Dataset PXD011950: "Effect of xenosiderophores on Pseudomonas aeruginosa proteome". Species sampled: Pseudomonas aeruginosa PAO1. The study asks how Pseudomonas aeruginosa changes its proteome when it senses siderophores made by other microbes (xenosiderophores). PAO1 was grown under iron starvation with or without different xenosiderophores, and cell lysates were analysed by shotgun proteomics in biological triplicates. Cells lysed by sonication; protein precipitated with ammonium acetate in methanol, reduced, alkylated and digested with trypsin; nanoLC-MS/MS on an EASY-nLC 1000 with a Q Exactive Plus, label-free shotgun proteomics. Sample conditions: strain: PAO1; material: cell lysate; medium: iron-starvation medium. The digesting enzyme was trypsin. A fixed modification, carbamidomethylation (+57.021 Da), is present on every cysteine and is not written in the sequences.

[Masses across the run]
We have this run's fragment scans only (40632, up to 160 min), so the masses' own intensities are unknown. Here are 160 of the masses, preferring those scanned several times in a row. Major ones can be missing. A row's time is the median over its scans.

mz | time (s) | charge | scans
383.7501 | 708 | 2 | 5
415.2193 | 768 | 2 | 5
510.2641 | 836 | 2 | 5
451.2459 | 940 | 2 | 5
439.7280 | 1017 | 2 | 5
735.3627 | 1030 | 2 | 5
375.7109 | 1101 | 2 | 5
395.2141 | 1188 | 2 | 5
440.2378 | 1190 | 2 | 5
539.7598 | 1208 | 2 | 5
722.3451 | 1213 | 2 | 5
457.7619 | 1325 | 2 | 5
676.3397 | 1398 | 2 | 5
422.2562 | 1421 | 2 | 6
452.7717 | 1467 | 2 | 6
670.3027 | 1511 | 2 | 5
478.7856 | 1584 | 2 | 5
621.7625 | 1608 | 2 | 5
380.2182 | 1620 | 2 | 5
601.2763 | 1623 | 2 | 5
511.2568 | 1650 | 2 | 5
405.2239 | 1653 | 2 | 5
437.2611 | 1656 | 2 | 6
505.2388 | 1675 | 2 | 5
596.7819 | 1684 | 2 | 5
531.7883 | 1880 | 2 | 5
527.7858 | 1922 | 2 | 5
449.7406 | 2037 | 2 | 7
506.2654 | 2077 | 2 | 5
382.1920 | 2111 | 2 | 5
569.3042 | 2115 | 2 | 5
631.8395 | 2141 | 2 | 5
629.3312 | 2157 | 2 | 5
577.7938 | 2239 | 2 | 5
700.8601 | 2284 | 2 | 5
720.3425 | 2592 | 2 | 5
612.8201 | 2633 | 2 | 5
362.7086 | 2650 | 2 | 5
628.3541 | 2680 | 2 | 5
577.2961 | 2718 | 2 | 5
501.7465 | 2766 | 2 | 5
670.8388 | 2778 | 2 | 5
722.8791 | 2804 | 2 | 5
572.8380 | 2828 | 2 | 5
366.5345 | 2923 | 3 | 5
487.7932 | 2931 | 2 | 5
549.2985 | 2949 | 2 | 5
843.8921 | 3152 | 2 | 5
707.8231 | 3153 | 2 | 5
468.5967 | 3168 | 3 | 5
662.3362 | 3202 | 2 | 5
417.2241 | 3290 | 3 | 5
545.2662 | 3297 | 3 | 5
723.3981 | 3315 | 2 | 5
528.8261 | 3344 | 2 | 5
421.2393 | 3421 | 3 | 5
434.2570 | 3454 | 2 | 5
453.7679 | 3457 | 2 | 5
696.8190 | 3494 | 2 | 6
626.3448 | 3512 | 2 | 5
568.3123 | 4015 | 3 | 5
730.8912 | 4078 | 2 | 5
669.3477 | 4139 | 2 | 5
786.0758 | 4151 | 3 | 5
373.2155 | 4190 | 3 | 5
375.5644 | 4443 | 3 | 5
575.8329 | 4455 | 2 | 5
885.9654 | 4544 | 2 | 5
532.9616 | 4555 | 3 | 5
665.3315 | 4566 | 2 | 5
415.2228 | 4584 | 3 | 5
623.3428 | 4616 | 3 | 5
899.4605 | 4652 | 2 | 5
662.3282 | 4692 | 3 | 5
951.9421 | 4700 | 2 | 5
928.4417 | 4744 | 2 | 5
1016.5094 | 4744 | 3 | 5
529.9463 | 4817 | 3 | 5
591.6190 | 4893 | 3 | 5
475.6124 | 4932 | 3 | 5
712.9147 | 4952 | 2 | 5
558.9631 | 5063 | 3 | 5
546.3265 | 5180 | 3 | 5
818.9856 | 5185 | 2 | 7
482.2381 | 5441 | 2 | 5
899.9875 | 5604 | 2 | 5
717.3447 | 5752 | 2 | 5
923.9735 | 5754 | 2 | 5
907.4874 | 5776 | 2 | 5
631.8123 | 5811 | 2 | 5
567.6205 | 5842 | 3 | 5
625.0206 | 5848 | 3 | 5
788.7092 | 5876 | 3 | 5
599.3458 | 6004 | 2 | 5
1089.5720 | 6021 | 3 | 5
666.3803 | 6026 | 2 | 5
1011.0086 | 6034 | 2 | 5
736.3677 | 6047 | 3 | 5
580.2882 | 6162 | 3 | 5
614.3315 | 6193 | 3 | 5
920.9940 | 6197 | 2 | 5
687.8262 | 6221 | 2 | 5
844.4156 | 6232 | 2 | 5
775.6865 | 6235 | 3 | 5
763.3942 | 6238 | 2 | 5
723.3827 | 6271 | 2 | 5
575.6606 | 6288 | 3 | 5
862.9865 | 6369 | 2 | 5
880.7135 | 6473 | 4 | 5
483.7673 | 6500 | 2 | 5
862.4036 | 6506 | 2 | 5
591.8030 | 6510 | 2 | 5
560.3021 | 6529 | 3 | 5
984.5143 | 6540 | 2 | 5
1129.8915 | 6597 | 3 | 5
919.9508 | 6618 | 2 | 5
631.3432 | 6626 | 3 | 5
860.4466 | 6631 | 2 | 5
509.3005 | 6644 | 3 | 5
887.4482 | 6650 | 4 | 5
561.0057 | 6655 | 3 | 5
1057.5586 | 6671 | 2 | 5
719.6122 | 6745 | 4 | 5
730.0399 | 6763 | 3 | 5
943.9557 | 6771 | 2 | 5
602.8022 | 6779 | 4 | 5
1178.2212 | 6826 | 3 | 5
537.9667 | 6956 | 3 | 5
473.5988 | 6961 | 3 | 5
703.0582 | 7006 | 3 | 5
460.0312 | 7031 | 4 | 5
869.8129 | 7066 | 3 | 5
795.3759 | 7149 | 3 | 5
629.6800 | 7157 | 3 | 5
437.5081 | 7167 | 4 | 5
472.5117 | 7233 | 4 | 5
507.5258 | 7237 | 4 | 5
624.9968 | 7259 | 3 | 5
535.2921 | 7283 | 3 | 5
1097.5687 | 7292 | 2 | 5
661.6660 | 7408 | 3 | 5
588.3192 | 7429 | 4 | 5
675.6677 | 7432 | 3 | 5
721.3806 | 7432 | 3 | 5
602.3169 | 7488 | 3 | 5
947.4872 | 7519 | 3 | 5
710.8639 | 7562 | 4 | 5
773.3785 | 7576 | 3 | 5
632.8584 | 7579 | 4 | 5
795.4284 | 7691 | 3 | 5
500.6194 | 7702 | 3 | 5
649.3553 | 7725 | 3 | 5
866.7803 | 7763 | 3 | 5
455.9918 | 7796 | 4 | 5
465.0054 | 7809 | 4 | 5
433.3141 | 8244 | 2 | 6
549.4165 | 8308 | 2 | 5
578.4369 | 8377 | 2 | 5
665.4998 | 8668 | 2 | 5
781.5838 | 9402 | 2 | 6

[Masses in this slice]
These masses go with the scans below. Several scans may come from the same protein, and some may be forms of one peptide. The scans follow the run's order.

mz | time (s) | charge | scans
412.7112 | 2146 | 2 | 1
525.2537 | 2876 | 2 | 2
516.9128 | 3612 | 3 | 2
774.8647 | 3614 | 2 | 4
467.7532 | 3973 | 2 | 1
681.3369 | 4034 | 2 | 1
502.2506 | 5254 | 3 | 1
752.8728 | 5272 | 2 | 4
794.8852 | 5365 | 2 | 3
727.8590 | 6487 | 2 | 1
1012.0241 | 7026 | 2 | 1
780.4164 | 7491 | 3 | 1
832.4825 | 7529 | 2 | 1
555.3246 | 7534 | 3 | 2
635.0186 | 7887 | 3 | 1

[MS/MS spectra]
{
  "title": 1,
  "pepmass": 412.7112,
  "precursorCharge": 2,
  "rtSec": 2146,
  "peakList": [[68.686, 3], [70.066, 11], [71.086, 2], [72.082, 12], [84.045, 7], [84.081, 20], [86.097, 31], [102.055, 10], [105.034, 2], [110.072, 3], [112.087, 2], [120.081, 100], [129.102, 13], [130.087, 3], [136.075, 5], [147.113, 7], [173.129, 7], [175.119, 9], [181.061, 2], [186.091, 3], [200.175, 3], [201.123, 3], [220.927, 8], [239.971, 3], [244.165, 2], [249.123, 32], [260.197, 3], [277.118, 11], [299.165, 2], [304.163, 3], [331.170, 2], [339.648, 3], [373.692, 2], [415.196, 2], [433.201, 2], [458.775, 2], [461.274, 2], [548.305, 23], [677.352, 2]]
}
Candidate sequences:
* FESGGSLK	near certain
Source protein: Alkyl hydroperoxide reductase subunit F (ahpF, Q9I6Z2)
Explained peaks: 147.113 is y1, 260.197 is y2, 461.274 is y5, 548.305 is y6, 677.352 is y7, 277.118 is b2, 129.102 is y1-H2O, 130.087 is y1-NH3, 249.123 is a2, 173.129 is int. SL-CO, 201.123 is int. SL, 84.045 is immonium E-H2O, 84.081 is immonium K-NH3, 86.097 is immonium L/I, 102.055 is immonium E, 120.081 is immonium F

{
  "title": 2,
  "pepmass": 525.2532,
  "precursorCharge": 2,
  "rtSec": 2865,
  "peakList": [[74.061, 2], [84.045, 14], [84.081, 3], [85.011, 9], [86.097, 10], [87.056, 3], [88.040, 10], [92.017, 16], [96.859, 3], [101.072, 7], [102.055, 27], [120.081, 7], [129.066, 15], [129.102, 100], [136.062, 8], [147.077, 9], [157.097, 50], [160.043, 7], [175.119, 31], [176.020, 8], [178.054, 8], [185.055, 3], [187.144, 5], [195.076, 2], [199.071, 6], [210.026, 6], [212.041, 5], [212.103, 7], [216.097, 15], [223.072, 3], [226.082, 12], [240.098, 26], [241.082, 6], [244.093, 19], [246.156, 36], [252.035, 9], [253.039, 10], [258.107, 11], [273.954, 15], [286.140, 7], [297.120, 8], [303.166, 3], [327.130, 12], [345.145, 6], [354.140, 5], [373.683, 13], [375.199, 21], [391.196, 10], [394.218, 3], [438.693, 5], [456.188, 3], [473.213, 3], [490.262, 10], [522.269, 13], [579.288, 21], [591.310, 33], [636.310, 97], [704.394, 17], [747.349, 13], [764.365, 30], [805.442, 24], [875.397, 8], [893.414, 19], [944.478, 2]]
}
Candidate sequences:
* GVEQGGFEAR	near certain
Source protein: NAD(P)H dehydrogenase (quinone) (PA0949, Q9I509)
Explained peaks: 175.119 is y1, 246.156 is y2, 375.199 is y3, 522.269 is y4, 579.288 is y5, 636.310 is y6, 764.365 is y7, 893.414 is y8, 157.097 is b2, 286.140 is b3, 875.397 is b9, 747.349 is y7-NH3, 373.683 is y7-H2O^2+, 438.693 is y8-NH3^2+, 129.102 is a2, 240.098 is int. EQ-H2O, 258.107 is int. EQ, 84.045 is immonium E-H2O, 101.072 is immonium Q, 102.055 is immonium E, 120.081 is immonium F

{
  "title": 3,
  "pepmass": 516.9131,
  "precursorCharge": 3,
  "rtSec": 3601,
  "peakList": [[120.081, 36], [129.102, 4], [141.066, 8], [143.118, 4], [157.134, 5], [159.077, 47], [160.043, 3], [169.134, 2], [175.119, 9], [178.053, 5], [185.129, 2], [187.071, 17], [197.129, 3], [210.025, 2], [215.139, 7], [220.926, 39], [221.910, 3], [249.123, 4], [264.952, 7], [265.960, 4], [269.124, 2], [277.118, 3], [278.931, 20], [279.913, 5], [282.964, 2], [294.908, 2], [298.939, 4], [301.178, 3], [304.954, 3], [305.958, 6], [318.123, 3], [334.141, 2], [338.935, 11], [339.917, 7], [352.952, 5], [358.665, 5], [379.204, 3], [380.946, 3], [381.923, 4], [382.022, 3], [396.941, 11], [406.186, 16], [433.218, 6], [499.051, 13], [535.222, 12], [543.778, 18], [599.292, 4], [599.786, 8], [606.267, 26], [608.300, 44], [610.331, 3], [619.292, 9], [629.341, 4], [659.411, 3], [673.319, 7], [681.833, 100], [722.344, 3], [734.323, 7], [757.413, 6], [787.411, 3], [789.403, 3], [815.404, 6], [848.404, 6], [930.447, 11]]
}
Candidate sequences:
* DAFERPVQAEACR	near certain
Source protein: Methyltransferase domain-containing protein (PA2034, Q9I281)
Explained peaks: 175.119 is y1, 406.186 is y3, 606.267 is y5, 734.323 is y6, 930.447 is y8, 543.778 is y9^2+, 608.300 is y10^2+, 681.833 is y11^2+, 187.071 is b2, 334.141 is b3, 815.404 is b7, 318.123 is y2-NH3, 599.786 is y10-NH3^2+, 673.319 is y11-NH3^2+, 159.077 is a2, 787.411 is a7, 169.134 is int. PV-CO, 197.129 is int. PV, 249.123 is int. FE-CO, 277.118 is int. FE, 433.218 is int. FER, 120.081 is immonium F

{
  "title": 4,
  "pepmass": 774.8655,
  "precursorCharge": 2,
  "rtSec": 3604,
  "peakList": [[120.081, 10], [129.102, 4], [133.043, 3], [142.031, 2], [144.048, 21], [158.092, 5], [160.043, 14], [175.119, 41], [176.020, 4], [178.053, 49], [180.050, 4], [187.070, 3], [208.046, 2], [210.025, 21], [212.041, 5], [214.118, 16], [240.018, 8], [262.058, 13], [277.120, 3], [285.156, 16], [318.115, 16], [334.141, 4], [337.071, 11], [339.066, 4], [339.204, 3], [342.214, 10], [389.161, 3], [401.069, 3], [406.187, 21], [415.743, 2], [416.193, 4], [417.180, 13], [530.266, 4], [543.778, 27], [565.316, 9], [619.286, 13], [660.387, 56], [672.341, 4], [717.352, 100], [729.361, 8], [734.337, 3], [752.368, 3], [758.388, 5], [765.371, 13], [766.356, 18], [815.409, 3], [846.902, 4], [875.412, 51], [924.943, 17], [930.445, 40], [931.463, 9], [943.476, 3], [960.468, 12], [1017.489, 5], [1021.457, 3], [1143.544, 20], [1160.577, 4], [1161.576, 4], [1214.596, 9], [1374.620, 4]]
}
Same neutral mass as scan 3, in a different charge state and at about the same time. Recurring here: that scan's b2, b3, b7, y1, y3, y6, y8 and y9^2+.
Candidate sequences:
* DAFERPVQAEACR	near certain
Source protein: Methyltransferase domain-containing protein (PA2034, Q9I281)
Explained peaks: 175.119 is y1, 406.187 is y3, 734.337 is y6, 930.445 is y8, 543.778 is y9^2+, 717.352 is y12^2+, 187.070 is b2, 334.141 is b3, 619.286 is b5, 815.409 is b7, 943.476 is b8, 1143.544 is b10, 1214.596 is b11, 1374.620 is b12, 158.092 is y1-NH3, 389.161 is y3-NH3, 766.356 is p-NH3^2+, 277.120 is int. FE, 120.081 is immonium F, 133.043 is immonium C(cam)

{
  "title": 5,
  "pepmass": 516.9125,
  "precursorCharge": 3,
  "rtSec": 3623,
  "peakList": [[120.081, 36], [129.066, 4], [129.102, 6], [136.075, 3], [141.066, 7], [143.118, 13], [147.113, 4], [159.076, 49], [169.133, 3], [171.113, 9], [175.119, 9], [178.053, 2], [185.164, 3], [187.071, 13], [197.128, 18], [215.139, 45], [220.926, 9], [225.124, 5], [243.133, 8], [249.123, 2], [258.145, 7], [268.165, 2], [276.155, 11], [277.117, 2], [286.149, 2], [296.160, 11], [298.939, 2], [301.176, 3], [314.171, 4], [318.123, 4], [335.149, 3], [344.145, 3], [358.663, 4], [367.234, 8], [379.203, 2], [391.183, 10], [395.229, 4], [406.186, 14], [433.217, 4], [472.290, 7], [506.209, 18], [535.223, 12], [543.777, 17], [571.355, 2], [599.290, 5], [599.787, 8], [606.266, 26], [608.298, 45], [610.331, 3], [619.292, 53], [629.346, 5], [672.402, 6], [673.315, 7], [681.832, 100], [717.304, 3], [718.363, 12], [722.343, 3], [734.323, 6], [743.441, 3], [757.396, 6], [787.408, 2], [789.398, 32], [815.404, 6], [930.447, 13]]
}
Same neutral mass as scan 4, in a different charge state and at about the same time. Shared peaks include scan 4's b2, b7, y1, y3, y6, y8 and y9^2+.
Candidate sequences:
* DAFERPVQAEACR	near certain
Source protein: Methyltransferase domain-containing protein (PA2034, Q9I281)
Explained peaks: 175.119 is y1, 335.149 is y2, 406.186 is y3, 535.223 is y4, 606.266 is y5, 734.323 is y6, 930.447 is y8, 543.777 is y9^2+, 608.298 is y10^2+, 681.832 is y11^2+, 187.071 is b2, 815.404 is b7, 318.123 is y2-NH3, 717.304 is y6-NH3, 358.663 is y6-H2O^2+, 599.787 is y10-NH3^2+, 673.315 is y11-NH3^2+, 159.076 is a2, 787.408 is a7, 169.133 is int. PV-CO, 197.128 is int. PV, 249.123 is int. FE-CO, 277.117 is int. FE, 286.149 is int. ER, 433.217 is int. FER, 120.081 is immonium F

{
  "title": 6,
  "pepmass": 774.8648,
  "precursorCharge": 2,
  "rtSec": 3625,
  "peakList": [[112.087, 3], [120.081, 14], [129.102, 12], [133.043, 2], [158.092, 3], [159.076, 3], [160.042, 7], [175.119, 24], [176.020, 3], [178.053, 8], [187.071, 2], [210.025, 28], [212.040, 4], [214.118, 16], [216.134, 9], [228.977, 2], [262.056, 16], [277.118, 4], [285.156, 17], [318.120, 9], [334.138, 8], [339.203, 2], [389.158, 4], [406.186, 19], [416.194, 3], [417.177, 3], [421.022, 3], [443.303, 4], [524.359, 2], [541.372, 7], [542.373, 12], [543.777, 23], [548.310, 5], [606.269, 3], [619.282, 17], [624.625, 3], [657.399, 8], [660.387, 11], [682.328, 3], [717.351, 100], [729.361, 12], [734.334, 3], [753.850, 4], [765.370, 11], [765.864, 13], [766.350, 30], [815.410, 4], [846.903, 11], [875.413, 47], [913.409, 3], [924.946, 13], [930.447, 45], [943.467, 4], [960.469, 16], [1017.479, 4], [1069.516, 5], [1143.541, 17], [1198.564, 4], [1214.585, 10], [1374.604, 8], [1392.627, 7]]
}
The same neutral mass as scan 5, at another charge and at about the same time. Shared peaks include that scan's b2, b7, y1, y3, y5, y6, y8 and y9^2+.
Candidate sequences:
* DAFERPVQAEACR	near certain
Source protein: Methyltransferase domain-containing protein (PA2034, Q9I281)
Explained peaks: 175.119 is y1, 406.186 is y3, 606.269 is y5, 734.334 is y6, 930.447 is y8, 543.777 is y9^2+, 717.351 is y12^2+, 187.071 is b2, 334.138 is b3, 619.282 is b5, 815.410 is b7, 943.467 is b8, 1143.541 is b10, 1214.585 is b11, 1374.604 is b12, 158.092 is y1-NH3, 318.120 is y2-NH3, 389.158 is y3-NH3, 913.409 is y8-NH3, 1069.516 is y9-NH3, 1198.564 is y10-NH3, 159.076 is a2, 765.864 is p-H2O^2+, 766.350 is p-NH3^2+, 277.118 is int. FE, 112.087 is immonium R-NH3, 120.081 is immonium F, 133.043 is immonium C(cam)

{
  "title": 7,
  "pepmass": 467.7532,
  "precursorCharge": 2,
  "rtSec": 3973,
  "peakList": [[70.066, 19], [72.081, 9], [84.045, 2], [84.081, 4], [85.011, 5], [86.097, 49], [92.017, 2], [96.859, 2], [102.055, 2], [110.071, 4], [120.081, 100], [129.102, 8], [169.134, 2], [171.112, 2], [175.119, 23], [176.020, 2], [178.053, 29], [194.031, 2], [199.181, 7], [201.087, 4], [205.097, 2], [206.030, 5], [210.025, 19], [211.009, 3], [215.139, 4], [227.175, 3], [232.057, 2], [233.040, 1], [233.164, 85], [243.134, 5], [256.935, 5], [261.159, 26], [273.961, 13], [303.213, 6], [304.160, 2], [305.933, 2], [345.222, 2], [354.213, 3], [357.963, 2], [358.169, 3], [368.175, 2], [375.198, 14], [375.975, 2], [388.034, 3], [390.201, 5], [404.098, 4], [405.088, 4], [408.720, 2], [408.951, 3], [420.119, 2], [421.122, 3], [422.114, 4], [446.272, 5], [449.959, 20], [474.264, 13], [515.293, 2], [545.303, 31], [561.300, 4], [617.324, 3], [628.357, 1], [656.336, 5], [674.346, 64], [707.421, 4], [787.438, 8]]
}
Candidate sequences:
* FLEAVAER	near certain
Source protein: Methyltransferase domain-containing protein (PA2034, Q9I281)
Explained peaks: 175.119 is y1, 304.160 is y2, 375.198 is y3, 474.264 is y4, 545.303 is y5, 674.346 is y6, 261.159 is b2, 390.201 is b3, 358.169 is y3-NH3, 656.336 is y6-H2O, 233.164 is a2, 171.112 is int. AV, 201.087 is int. EA, 215.139 is int. LE-CO, 243.134 is int. LE, 72.081 is immonium V, 84.045 is immonium E-H2O, 86.097 is immonium L/I, 102.055 is immonium E, 120.081 is immonium F

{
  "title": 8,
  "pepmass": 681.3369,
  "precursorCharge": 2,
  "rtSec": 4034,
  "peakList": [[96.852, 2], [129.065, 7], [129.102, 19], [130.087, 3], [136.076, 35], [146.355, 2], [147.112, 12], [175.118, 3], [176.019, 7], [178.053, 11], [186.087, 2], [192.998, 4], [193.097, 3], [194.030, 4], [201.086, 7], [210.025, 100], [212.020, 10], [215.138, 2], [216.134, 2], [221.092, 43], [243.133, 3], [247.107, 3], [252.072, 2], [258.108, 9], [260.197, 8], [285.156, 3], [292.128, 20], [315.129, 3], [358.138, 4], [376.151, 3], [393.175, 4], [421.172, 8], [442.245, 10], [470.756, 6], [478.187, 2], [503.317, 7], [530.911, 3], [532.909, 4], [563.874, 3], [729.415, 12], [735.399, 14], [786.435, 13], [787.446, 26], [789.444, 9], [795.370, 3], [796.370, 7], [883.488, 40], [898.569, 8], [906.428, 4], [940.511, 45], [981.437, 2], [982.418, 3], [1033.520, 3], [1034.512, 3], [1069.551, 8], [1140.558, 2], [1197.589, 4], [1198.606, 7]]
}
Candidate sequences:
* YGAEGPGPEGSVLK as its M+1 isotope	very likely
Source protein: PhnB-like domain-containing protein (PA1358, Q9I3Y6)
Explained peaks: 147.112 is y1, 260.197 is y2, 503.317 is y5, 729.415 is y7, 786.435 is y8, 883.488 is y9, 442.245 is y9^2+, 940.511 is y10, 470.756 is y10^2+, 1069.551 is y11, 221.092 is b2, 292.128 is b3, 421.172 is b4, 478.187 is b5, 129.102 is y1-H2O, 130.087 is y1-NH3, 193.097 is a2, 393.175 is a4, 129.065 is int. GA, 201.086 is int. AE, 258.108 is int. GAE, 315.129 is int. GAEG, 136.076 is immonium Y

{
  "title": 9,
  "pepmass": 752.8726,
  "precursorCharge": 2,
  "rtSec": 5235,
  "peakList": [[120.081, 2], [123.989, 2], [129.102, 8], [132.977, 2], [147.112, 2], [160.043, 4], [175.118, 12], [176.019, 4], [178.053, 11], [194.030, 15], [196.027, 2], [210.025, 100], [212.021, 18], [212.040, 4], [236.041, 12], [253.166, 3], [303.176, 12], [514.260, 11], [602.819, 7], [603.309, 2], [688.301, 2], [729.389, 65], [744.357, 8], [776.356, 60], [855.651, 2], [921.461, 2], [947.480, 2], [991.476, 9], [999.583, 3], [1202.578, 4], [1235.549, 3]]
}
Candidate sequences:
* LREDFDPLSEQR	very likely
Source protein: Methyltransferase domain-containing protein (PA2034, Q9I281)
Explained peaks: 175.118 is y1, 303.176 is y2, 729.389 is y6, 991.476 is y8, 1235.549 is y10, 514.260 is b4, 776.356 is b6, 253.166 is b2-NH3, 744.357 is p-NH3^2+, 120.081 is immonium F

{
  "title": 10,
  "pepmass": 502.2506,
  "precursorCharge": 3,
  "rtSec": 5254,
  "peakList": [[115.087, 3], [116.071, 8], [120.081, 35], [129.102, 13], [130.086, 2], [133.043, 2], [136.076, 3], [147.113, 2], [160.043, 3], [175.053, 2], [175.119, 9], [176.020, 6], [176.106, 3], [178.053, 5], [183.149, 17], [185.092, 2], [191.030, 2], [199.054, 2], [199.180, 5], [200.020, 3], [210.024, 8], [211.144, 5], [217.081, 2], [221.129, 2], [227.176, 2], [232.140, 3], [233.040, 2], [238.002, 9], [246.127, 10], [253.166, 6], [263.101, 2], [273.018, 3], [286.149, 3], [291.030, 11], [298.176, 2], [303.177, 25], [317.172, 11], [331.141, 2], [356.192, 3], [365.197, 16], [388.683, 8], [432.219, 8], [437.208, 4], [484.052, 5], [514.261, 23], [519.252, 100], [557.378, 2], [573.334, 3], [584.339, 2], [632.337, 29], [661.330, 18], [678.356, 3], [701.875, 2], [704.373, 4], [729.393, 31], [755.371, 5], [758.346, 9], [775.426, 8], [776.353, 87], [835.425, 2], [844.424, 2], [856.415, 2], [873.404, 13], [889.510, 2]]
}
The same neutral mass as scan 9, in a different charge state and at about the same time. Recurring here: scan 9's b4, b6, y1, y2 and y6.
Candidate sequences:
* LREDFDPLSEQR	near certain
Source protein: Methyltransferase domain-containing protein (PA2034, Q9I281)
Explained peaks: 175.119 is y1, 303.177 is y2, 432.219 is y3, 519.252 is y4, 632.337 is y5, 729.393 is y6, 365.197 is y6^2+, 844.424 is y7, 514.261 is b4, 661.330 is b5, 776.353 is b6, 388.683 is b6^2+, 873.404 is b7, 437.208 is b7^2+, 286.149 is y2-NH3, 356.192 is y6-H2O^2+, 253.166 is b2-NH3, 758.346 is b6-H2O, 183.149 is int. PL-CO, 211.144 is int. PL, 217.081 is int. SE, 263.101 is int. DF, 298.176 is int. PLS, 120.081 is immonium F

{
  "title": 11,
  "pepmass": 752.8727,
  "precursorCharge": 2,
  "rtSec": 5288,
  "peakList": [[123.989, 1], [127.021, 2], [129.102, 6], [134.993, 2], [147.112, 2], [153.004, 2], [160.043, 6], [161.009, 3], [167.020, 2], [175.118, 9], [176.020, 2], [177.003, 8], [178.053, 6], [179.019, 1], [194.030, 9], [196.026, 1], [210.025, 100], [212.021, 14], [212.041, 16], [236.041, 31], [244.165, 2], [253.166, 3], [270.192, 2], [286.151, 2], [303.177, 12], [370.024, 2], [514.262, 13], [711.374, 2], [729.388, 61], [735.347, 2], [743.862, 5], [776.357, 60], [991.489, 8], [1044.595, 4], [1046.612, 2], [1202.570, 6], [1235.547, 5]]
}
The same precursor as scan 9. Shared peaks include scan 9's b4, b6, y1, y2, y6, y8 and y10.
Candidate sequences:
* LREDFDPLSEQR	very likely
Source protein: Methyltransferase domain-containing protein (PA2034, Q9I281)
Explained peaks: 175.118 is y1, 303.177 is y2, 729.388 is y6, 991.489 is y8, 1235.547 is y10, 270.192 is b2, 514.262 is b4, 776.357 is b6, 1202.570 is b10, 286.151 is y2-NH3, 711.374 is y6-H2O, 253.166 is b2-NH3, 743.862 is p-H2O^2+

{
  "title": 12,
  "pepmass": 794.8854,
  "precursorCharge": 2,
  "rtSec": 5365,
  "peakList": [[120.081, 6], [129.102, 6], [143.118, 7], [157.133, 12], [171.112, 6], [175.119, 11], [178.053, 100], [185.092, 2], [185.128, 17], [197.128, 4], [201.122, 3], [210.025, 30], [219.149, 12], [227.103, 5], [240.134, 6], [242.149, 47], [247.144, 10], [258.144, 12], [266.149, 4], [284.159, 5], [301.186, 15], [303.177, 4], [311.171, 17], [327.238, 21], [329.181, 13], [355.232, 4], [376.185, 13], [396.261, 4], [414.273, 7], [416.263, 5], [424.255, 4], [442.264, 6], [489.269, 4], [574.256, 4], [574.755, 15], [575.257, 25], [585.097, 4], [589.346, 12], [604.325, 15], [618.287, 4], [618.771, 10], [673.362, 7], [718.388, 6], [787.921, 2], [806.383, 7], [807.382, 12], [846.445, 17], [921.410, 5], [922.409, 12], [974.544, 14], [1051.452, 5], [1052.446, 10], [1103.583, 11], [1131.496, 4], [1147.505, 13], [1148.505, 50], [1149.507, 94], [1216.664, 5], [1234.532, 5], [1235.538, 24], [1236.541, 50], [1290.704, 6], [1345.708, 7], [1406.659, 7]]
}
Candidate sequences:
* LAGLSPEDSDGMLQR	near certain
Source protein: Methyltransferase domain-containing protein (PA2034, Q9I281)
Explained peaks: 175.119 is y1, 303.177 is y2, 416.263 is y3, 604.325 is y5, 806.383 is y7, 921.410 is y8, 1147.505 is y10, 574.256 is y10^2+, 1234.532 is y11, 185.128 is b2, 242.149 is b3, 355.232 is b4, 442.264 is b5, 424.255 is b5-H2O, 157.133 is a2, 327.238 is a4, 414.273 is a5

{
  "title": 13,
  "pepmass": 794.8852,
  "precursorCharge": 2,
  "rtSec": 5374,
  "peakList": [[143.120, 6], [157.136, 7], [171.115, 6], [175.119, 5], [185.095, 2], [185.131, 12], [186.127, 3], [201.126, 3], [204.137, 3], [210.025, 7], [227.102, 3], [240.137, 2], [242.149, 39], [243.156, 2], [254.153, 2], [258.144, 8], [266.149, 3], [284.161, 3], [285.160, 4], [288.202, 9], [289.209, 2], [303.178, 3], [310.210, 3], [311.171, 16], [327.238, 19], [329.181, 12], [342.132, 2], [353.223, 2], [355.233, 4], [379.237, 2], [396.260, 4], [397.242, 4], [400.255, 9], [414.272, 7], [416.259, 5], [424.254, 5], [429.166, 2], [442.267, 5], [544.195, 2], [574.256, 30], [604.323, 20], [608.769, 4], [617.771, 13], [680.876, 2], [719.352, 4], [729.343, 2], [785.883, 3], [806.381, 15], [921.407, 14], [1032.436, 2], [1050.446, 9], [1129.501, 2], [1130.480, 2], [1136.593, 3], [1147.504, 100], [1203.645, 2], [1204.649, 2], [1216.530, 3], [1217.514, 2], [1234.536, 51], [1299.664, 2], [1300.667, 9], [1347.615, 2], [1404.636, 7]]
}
The same precursor as scan 12 and at about the same time. Recurring here: scan 12's y2, y3, y5, y7, y8, y10, y10^2+ and y11.
Candidate sequences:
* LAGLSPEDSDGMLQR	near certain
Source protein: Methyltransferase domain-containing protein (PA2034, Q9I281)
Explained peaks: 175.119 is y1, 303.178 is y2, 416.259 is y3, 604.323 is y5, 719.352 is y6, 806.381 is y7, 921.407 is y8, 1050.446 is y9, 1147.504 is y10, 574.256 is y10^2+, 1234.536 is y11, 617.771 is y11^2+, 1347.615 is y12, 1404.636 is y13, 185.131 is b2, 242.149 is b3, 355.233 is b4, 442.267 is b5, 1032.436 is y9-H2O, 1129.501 is y10-H2O, 1130.480 is y10-NH3, 1216.530 is y11-H2O, 1217.514 is y11-NH3, 608.769 is y11-H2O^2+, 729.343 is y14-H2O^2+, 424.254 is b5-H2O, 157.136 is a2, 327.238 is a4, 414.272 is a5, 785.883 is p-H2O^2+, 227.102 is int. PE, 258.144 is int. GLS, 329.181 is int. AGLS, 342.132 is int. PED

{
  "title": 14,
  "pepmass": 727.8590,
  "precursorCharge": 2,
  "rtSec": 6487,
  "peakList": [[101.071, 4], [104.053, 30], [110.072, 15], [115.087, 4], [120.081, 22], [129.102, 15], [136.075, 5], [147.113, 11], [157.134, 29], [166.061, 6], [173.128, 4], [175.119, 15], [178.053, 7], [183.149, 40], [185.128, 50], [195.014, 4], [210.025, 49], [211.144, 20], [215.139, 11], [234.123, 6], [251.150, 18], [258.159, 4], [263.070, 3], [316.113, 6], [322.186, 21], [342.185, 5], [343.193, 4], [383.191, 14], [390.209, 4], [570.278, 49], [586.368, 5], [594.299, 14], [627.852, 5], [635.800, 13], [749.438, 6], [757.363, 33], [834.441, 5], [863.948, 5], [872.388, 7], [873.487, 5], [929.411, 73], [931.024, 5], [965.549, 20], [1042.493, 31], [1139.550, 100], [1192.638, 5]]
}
Candidate sequences:
* ALMPLGDYGFSQR	near certain
Source protein: PhnB-like domain-containing protein (PA1358, Q9I3Y6)
Explained peaks: 175.119 is y1, 390.209 is y3, 594.299 is y5, 757.363 is y6, 872.388 is y7, 929.411 is y8, 1042.493 is y9, 1139.550 is y10, 570.278 is y10^2+, 635.800 is y11^2+, 185.128 is b2, 157.134 is a2, 183.149 is int. PL-CO, 211.144 is int. PL, 342.185 is int. LMP, 383.191 is int. PLGD, 101.071 is immonium Q, 104.053 is immonium M, 120.081 is immonium F, 136.075 is immonium Y

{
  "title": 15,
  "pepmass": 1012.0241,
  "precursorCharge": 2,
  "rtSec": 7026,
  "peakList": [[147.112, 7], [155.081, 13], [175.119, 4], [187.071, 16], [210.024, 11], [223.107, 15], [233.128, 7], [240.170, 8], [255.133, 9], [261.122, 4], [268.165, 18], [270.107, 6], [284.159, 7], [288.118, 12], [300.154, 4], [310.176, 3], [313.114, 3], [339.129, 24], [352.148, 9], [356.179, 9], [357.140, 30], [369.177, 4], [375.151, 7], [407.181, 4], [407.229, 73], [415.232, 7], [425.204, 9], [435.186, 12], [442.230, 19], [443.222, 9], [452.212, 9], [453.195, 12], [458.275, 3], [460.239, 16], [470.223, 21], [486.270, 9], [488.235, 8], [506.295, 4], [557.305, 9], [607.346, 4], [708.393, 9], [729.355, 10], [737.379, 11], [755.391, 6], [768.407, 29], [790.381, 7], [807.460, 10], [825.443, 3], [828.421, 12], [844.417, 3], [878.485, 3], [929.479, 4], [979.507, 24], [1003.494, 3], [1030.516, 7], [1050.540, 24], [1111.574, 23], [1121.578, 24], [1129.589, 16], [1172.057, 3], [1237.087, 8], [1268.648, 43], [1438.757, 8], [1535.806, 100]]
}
Candidate sequences:
* GETSLPGIFAAGDVTTVPYK	near certain
Source protein: Alkyl hydroperoxide reductase subunit F (ahpF, Q9I6Z2)
Explained peaks: 147.112 is y1, 310.176 is y2, 407.229 is y3, 506.295 is y4, 607.346 is y5, 708.393 is y6, 807.460 is y7, 979.507 is y9, 1050.540 is y10, 1121.578 is y11, 1268.648 is y12, 1438.757 is y14, 1535.806 is y15, 768.407 is y15^2+, 187.071 is b2, 288.118 is b3, 375.151 is b4, 488.235 is b5, 755.391 is b8, 270.107 is b3-H2O, 357.140 is b4-H2O, 470.223 is b5-H2O, 737.379 is b8-H2O, 460.239 is a5, 155.081 is int. PG, 233.128 is int. PY-CO, 261.122 is int. PY, 268.165 is int. LPG, 415.232 is int. PGIF, 486.270 is int. PGIFA, 557.305 is int. PGIFAA

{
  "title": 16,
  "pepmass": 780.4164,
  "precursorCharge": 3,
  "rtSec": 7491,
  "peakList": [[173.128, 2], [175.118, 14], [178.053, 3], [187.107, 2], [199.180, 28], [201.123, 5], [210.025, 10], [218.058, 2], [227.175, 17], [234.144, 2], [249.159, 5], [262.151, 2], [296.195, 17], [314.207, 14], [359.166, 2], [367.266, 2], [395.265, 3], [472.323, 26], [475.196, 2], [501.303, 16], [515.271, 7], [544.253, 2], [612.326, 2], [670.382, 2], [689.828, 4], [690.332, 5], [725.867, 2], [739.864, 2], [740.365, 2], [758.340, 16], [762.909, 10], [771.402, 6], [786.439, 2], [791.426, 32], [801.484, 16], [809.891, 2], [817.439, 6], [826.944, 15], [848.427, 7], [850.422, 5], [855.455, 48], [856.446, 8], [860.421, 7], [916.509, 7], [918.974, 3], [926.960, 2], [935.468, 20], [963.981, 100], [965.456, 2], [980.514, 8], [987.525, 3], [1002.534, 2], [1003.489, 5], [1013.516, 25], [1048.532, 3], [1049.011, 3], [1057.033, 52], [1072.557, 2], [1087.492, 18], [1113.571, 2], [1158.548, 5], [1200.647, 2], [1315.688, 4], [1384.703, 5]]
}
Candidate sequences:
* LLSVGCGAGGELAELAGLRPGWR	near certain
Source protein: Methyltransferase domain-containing protein (PA2034, Q9I281)
Explained peaks: 175.118 is y1, 515.271 is y4, 762.909 is y14^2+, 791.426 is y15^2+, 826.944 is y16^2+, 855.455 is y17^2+, 935.468 is y18^2+, 963.981 is y19^2+, 1013.516 is y20^2+, 1057.033 is y21^2+, 1113.571 is y22^2+, 227.175 is b2, 314.207 is b3, 926.960 is y18-NH3^2+, 296.195 is b3-H2O, 395.265 is b4-H2O, 199.180 is a2, 173.128 is int. LS-CO, 187.107 is int. SV, 201.123 is int. LS, 218.058 is int. GC

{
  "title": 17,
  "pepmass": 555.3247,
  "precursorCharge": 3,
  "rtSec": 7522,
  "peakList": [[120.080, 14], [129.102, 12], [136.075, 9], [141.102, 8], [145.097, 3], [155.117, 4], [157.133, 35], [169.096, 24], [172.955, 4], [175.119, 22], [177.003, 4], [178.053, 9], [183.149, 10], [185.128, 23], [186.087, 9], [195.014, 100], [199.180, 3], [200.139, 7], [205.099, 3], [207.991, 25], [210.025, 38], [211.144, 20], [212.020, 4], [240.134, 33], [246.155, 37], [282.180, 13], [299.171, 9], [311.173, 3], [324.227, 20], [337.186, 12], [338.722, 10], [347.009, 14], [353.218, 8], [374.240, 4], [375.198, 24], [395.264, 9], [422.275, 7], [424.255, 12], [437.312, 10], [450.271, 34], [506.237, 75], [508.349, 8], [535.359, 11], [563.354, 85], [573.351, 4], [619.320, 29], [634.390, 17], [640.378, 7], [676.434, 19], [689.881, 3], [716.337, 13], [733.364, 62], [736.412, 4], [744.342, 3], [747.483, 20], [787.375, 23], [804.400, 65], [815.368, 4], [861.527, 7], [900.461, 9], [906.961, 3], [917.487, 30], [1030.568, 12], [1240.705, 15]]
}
Candidate sequences:
* LAPAAPLLLANLMEAR	near certain
Source protein: Methyltransferase domain-containing protein (PA2034, Q9I281)
Explained peaks: 175.119 is y1, 246.155 is y2, 375.198 is y3, 506.237 is y4, 619.320 is y5, 733.364 is y6, 804.400 is y7, 917.487 is y8, 1030.568 is y9, 1240.705 is y11, 185.128 is b2, 282.180 is b3, 353.218 is b4, 424.255 is b5, 634.390 is b7, 716.337 is y6-NH3, 787.375 is y7-NH3, 900.461 is y8-NH3, 157.133 is a2, 141.102 is int. AP-CO, 169.096 is int. AP, 183.149 is int. PL-CO, 186.087 is int. AN, 211.144 is int. PL, 240.134 is int. APA, 299.171 is int. LAN, 311.173 is int. APAA, 324.227 is int. PLL, 337.186 is int. PAAP, 395.264 is int. APLL, 437.312 is int. PLLL, 450.271 is int. PAAPL, 508.349 is int. PLLLA, 563.354 is int. PAAPLL

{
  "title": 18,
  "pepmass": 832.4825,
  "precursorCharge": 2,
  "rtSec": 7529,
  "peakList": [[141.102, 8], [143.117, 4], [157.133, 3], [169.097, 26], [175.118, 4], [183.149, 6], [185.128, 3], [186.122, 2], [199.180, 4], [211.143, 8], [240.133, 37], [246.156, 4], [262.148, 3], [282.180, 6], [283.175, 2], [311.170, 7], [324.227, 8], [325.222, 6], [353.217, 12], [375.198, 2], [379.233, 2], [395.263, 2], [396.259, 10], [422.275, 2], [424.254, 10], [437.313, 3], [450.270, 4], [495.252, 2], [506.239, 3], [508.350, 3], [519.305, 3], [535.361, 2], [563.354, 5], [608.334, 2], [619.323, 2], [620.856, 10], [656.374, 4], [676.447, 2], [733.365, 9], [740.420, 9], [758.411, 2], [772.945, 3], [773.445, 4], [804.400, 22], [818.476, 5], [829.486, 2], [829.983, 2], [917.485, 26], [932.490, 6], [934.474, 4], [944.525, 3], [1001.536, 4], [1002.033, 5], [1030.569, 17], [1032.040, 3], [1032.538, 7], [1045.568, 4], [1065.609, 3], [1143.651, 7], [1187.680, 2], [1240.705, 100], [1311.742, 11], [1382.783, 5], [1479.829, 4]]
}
Same neutral mass as scan 17, in a different charge state and at about the same time. The peaks in common include that scan's y3, y4, y5, y6, y7, y8, y9 and y11.
Candidate sequences:
* LAPAAPLLLANLMEAR	near certain
Source protein: Methyltransferase domain-containing protein (PA2034, Q9I281)
Explained peaks: 175.118 is y1, 246.156 is y2, 375.198 is y3, 506.239 is y4, 619.323 is y5, 733.365 is y6, 804.400 is y7, 917.485 is y8, 1030.569 is y9, 1143.651 is y10, 1240.705 is y11, 620.856 is y11^2+, 1311.742 is y12, 656.374 is y12^2+, 1382.783 is y13, 1479.829 is y14, 740.420 is y14^2+, 185.128 is b2, 282.180 is b3, 353.217 is b4, 424.254 is b5, 157.133 is a2, 325.222 is a4, 396.259 is a5, 141.102 is int. AP-CO, 169.097 is int. AP, 183.149 is int. PL-CO, 211.143 is int. PL, 240.133 is int. APA, 311.170 is int. APAA, 324.227 is int. PLL, 395.263 is int. APLL, 437.313 is int. PLLL, 450.270 is int. PAAPL, 508.350 is int. PLLLA, 563.354 is int. PAAPLL

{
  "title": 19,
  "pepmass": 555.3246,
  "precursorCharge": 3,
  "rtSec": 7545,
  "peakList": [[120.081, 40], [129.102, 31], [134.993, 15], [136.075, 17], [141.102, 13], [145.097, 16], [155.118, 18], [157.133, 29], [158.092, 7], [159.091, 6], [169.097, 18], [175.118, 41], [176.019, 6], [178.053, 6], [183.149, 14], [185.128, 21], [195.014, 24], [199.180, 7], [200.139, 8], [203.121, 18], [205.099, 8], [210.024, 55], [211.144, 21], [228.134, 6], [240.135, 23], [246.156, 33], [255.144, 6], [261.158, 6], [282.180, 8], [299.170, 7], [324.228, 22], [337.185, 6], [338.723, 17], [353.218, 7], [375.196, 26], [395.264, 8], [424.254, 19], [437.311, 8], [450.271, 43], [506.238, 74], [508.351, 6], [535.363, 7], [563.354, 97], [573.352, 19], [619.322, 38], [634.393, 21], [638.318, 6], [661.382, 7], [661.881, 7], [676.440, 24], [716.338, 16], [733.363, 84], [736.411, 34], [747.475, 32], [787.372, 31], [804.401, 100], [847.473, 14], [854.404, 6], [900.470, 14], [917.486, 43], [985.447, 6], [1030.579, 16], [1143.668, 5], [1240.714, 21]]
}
The same precursor as scan 17 and at about the same time. The peaks in common include that scan's y2, y3, y4, y5, y6, y7, y8 and y11.
Candidate sequences:
* LAPAAPLLLANLMEAR	near certain
Source protein: Methyltransferase domain-containing protein (PA2034, Q9I281)
Explained peaks: 175.118 is y1, 246.156 is y2, 375.196 is y3, 506.238 is y4, 619.322 is y5, 733.363 is y6, 804.401 is y7, 917.486 is y8, 1240.714 is y11, 185.128 is b2, 282.180 is b3, 353.218 is b4, 424.254 is b5, 634.393 is b7, 747.475 is b8, 158.092 is y1-NH3, 716.338 is y6-NH3, 787.372 is y7-NH3, 157.133 is a2, 141.102 is int. AP-CO, 169.097 is int. AP, 183.149 is int. PL-CO, 200.139 is int. NL-CO, 211.144 is int. PL, 228.134 is int. NL, 240.135 is int. APA, 299.170 is int. LAN, 324.228 is int. PLL, 337.185 is int. PAAP, 395.264 is int. APLL, 437.311 is int. PLLL, 450.271 is int. PAAPL, 508.351 is int. PLLLA, 563.354 is int. PAAPLL

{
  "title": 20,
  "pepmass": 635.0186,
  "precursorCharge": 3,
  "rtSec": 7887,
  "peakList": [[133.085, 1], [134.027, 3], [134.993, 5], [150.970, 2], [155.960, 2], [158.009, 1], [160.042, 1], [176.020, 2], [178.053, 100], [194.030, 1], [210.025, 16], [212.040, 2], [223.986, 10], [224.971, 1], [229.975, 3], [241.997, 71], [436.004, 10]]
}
Candidate sequences: no peptide assigned

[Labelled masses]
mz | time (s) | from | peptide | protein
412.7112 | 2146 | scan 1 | FESGGSLK | ahpF
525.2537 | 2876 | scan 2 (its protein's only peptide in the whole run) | GVEQGGFEAR | PA0949 (rests on one peptide)
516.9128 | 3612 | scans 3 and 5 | DAFERPVQAEACR | Methyltransferase domain-containing protein (Q9I281)
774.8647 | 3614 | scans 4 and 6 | DAFERPVQAEACR | Methyltransferase domain-containing protein (Q9I281)
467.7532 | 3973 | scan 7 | FLEAVAER | Methyltransferase domain-containing protein (Q9I281)
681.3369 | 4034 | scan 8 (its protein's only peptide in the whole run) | YGAEGPGPEGSVLK as its M+1 isotope | PhnB-like domain-containing protein (Q9I3Y6) (rests on one peptide)
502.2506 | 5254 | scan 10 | LREDFDPLSEQR | Methyltransferase domain-containing protein (Q9I281)
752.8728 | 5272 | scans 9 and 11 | LREDFDPLSEQR | Methyltransferase domain-containing protein (Q9I281)
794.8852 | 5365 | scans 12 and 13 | LAGLSPEDSDGMLQR | Methyltransferase domain-containing protein (Q9I281)
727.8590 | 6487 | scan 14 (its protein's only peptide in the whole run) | ALMPLGDYGFSQR | PhnB-like domain-containing protein (Q9I3Y6) (rests on one peptide)
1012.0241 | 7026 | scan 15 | GETSLPGIFAAGDVTTVPYK | ahpF
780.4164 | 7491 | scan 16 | LLSVGCGAGGELAELAGLRPGWR | Methyltransferase domain-containing protein (Q9I281)
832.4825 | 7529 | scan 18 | LAPAAPLLLANLMEAR | Methyltransferase domain-containing protein (Q9I281)
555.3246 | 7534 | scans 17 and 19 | LAPAAPLLLANLMEAR | Methyltransferase domain-containing protein (Q9I281)
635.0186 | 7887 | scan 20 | unlabelled | -

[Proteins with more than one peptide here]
- Scans 1 and 15: 2 peptides of Alkyl hydroperoxide reductase subunit F (ahpF, Q9I6Z2). These scans cover residues 306-313 and 475-494 of its 521 residues.
- Scans 3, 4, 5, 6, 7, 9, 10, 11, 12, 13, 16, 17, 18 and 19: 6 peptides of Methyltransferase domain-containing protein (PA2034, Q9I281). These scans cover residues 44-66 and 130-193 of its 224 residues.
- Scans 8 and 14: 2 peptides of PhnB-like domain-containing protein (PA1358, Q9I3Y6). These scans cover residues 38-51 and 103-115 of its 132 residues.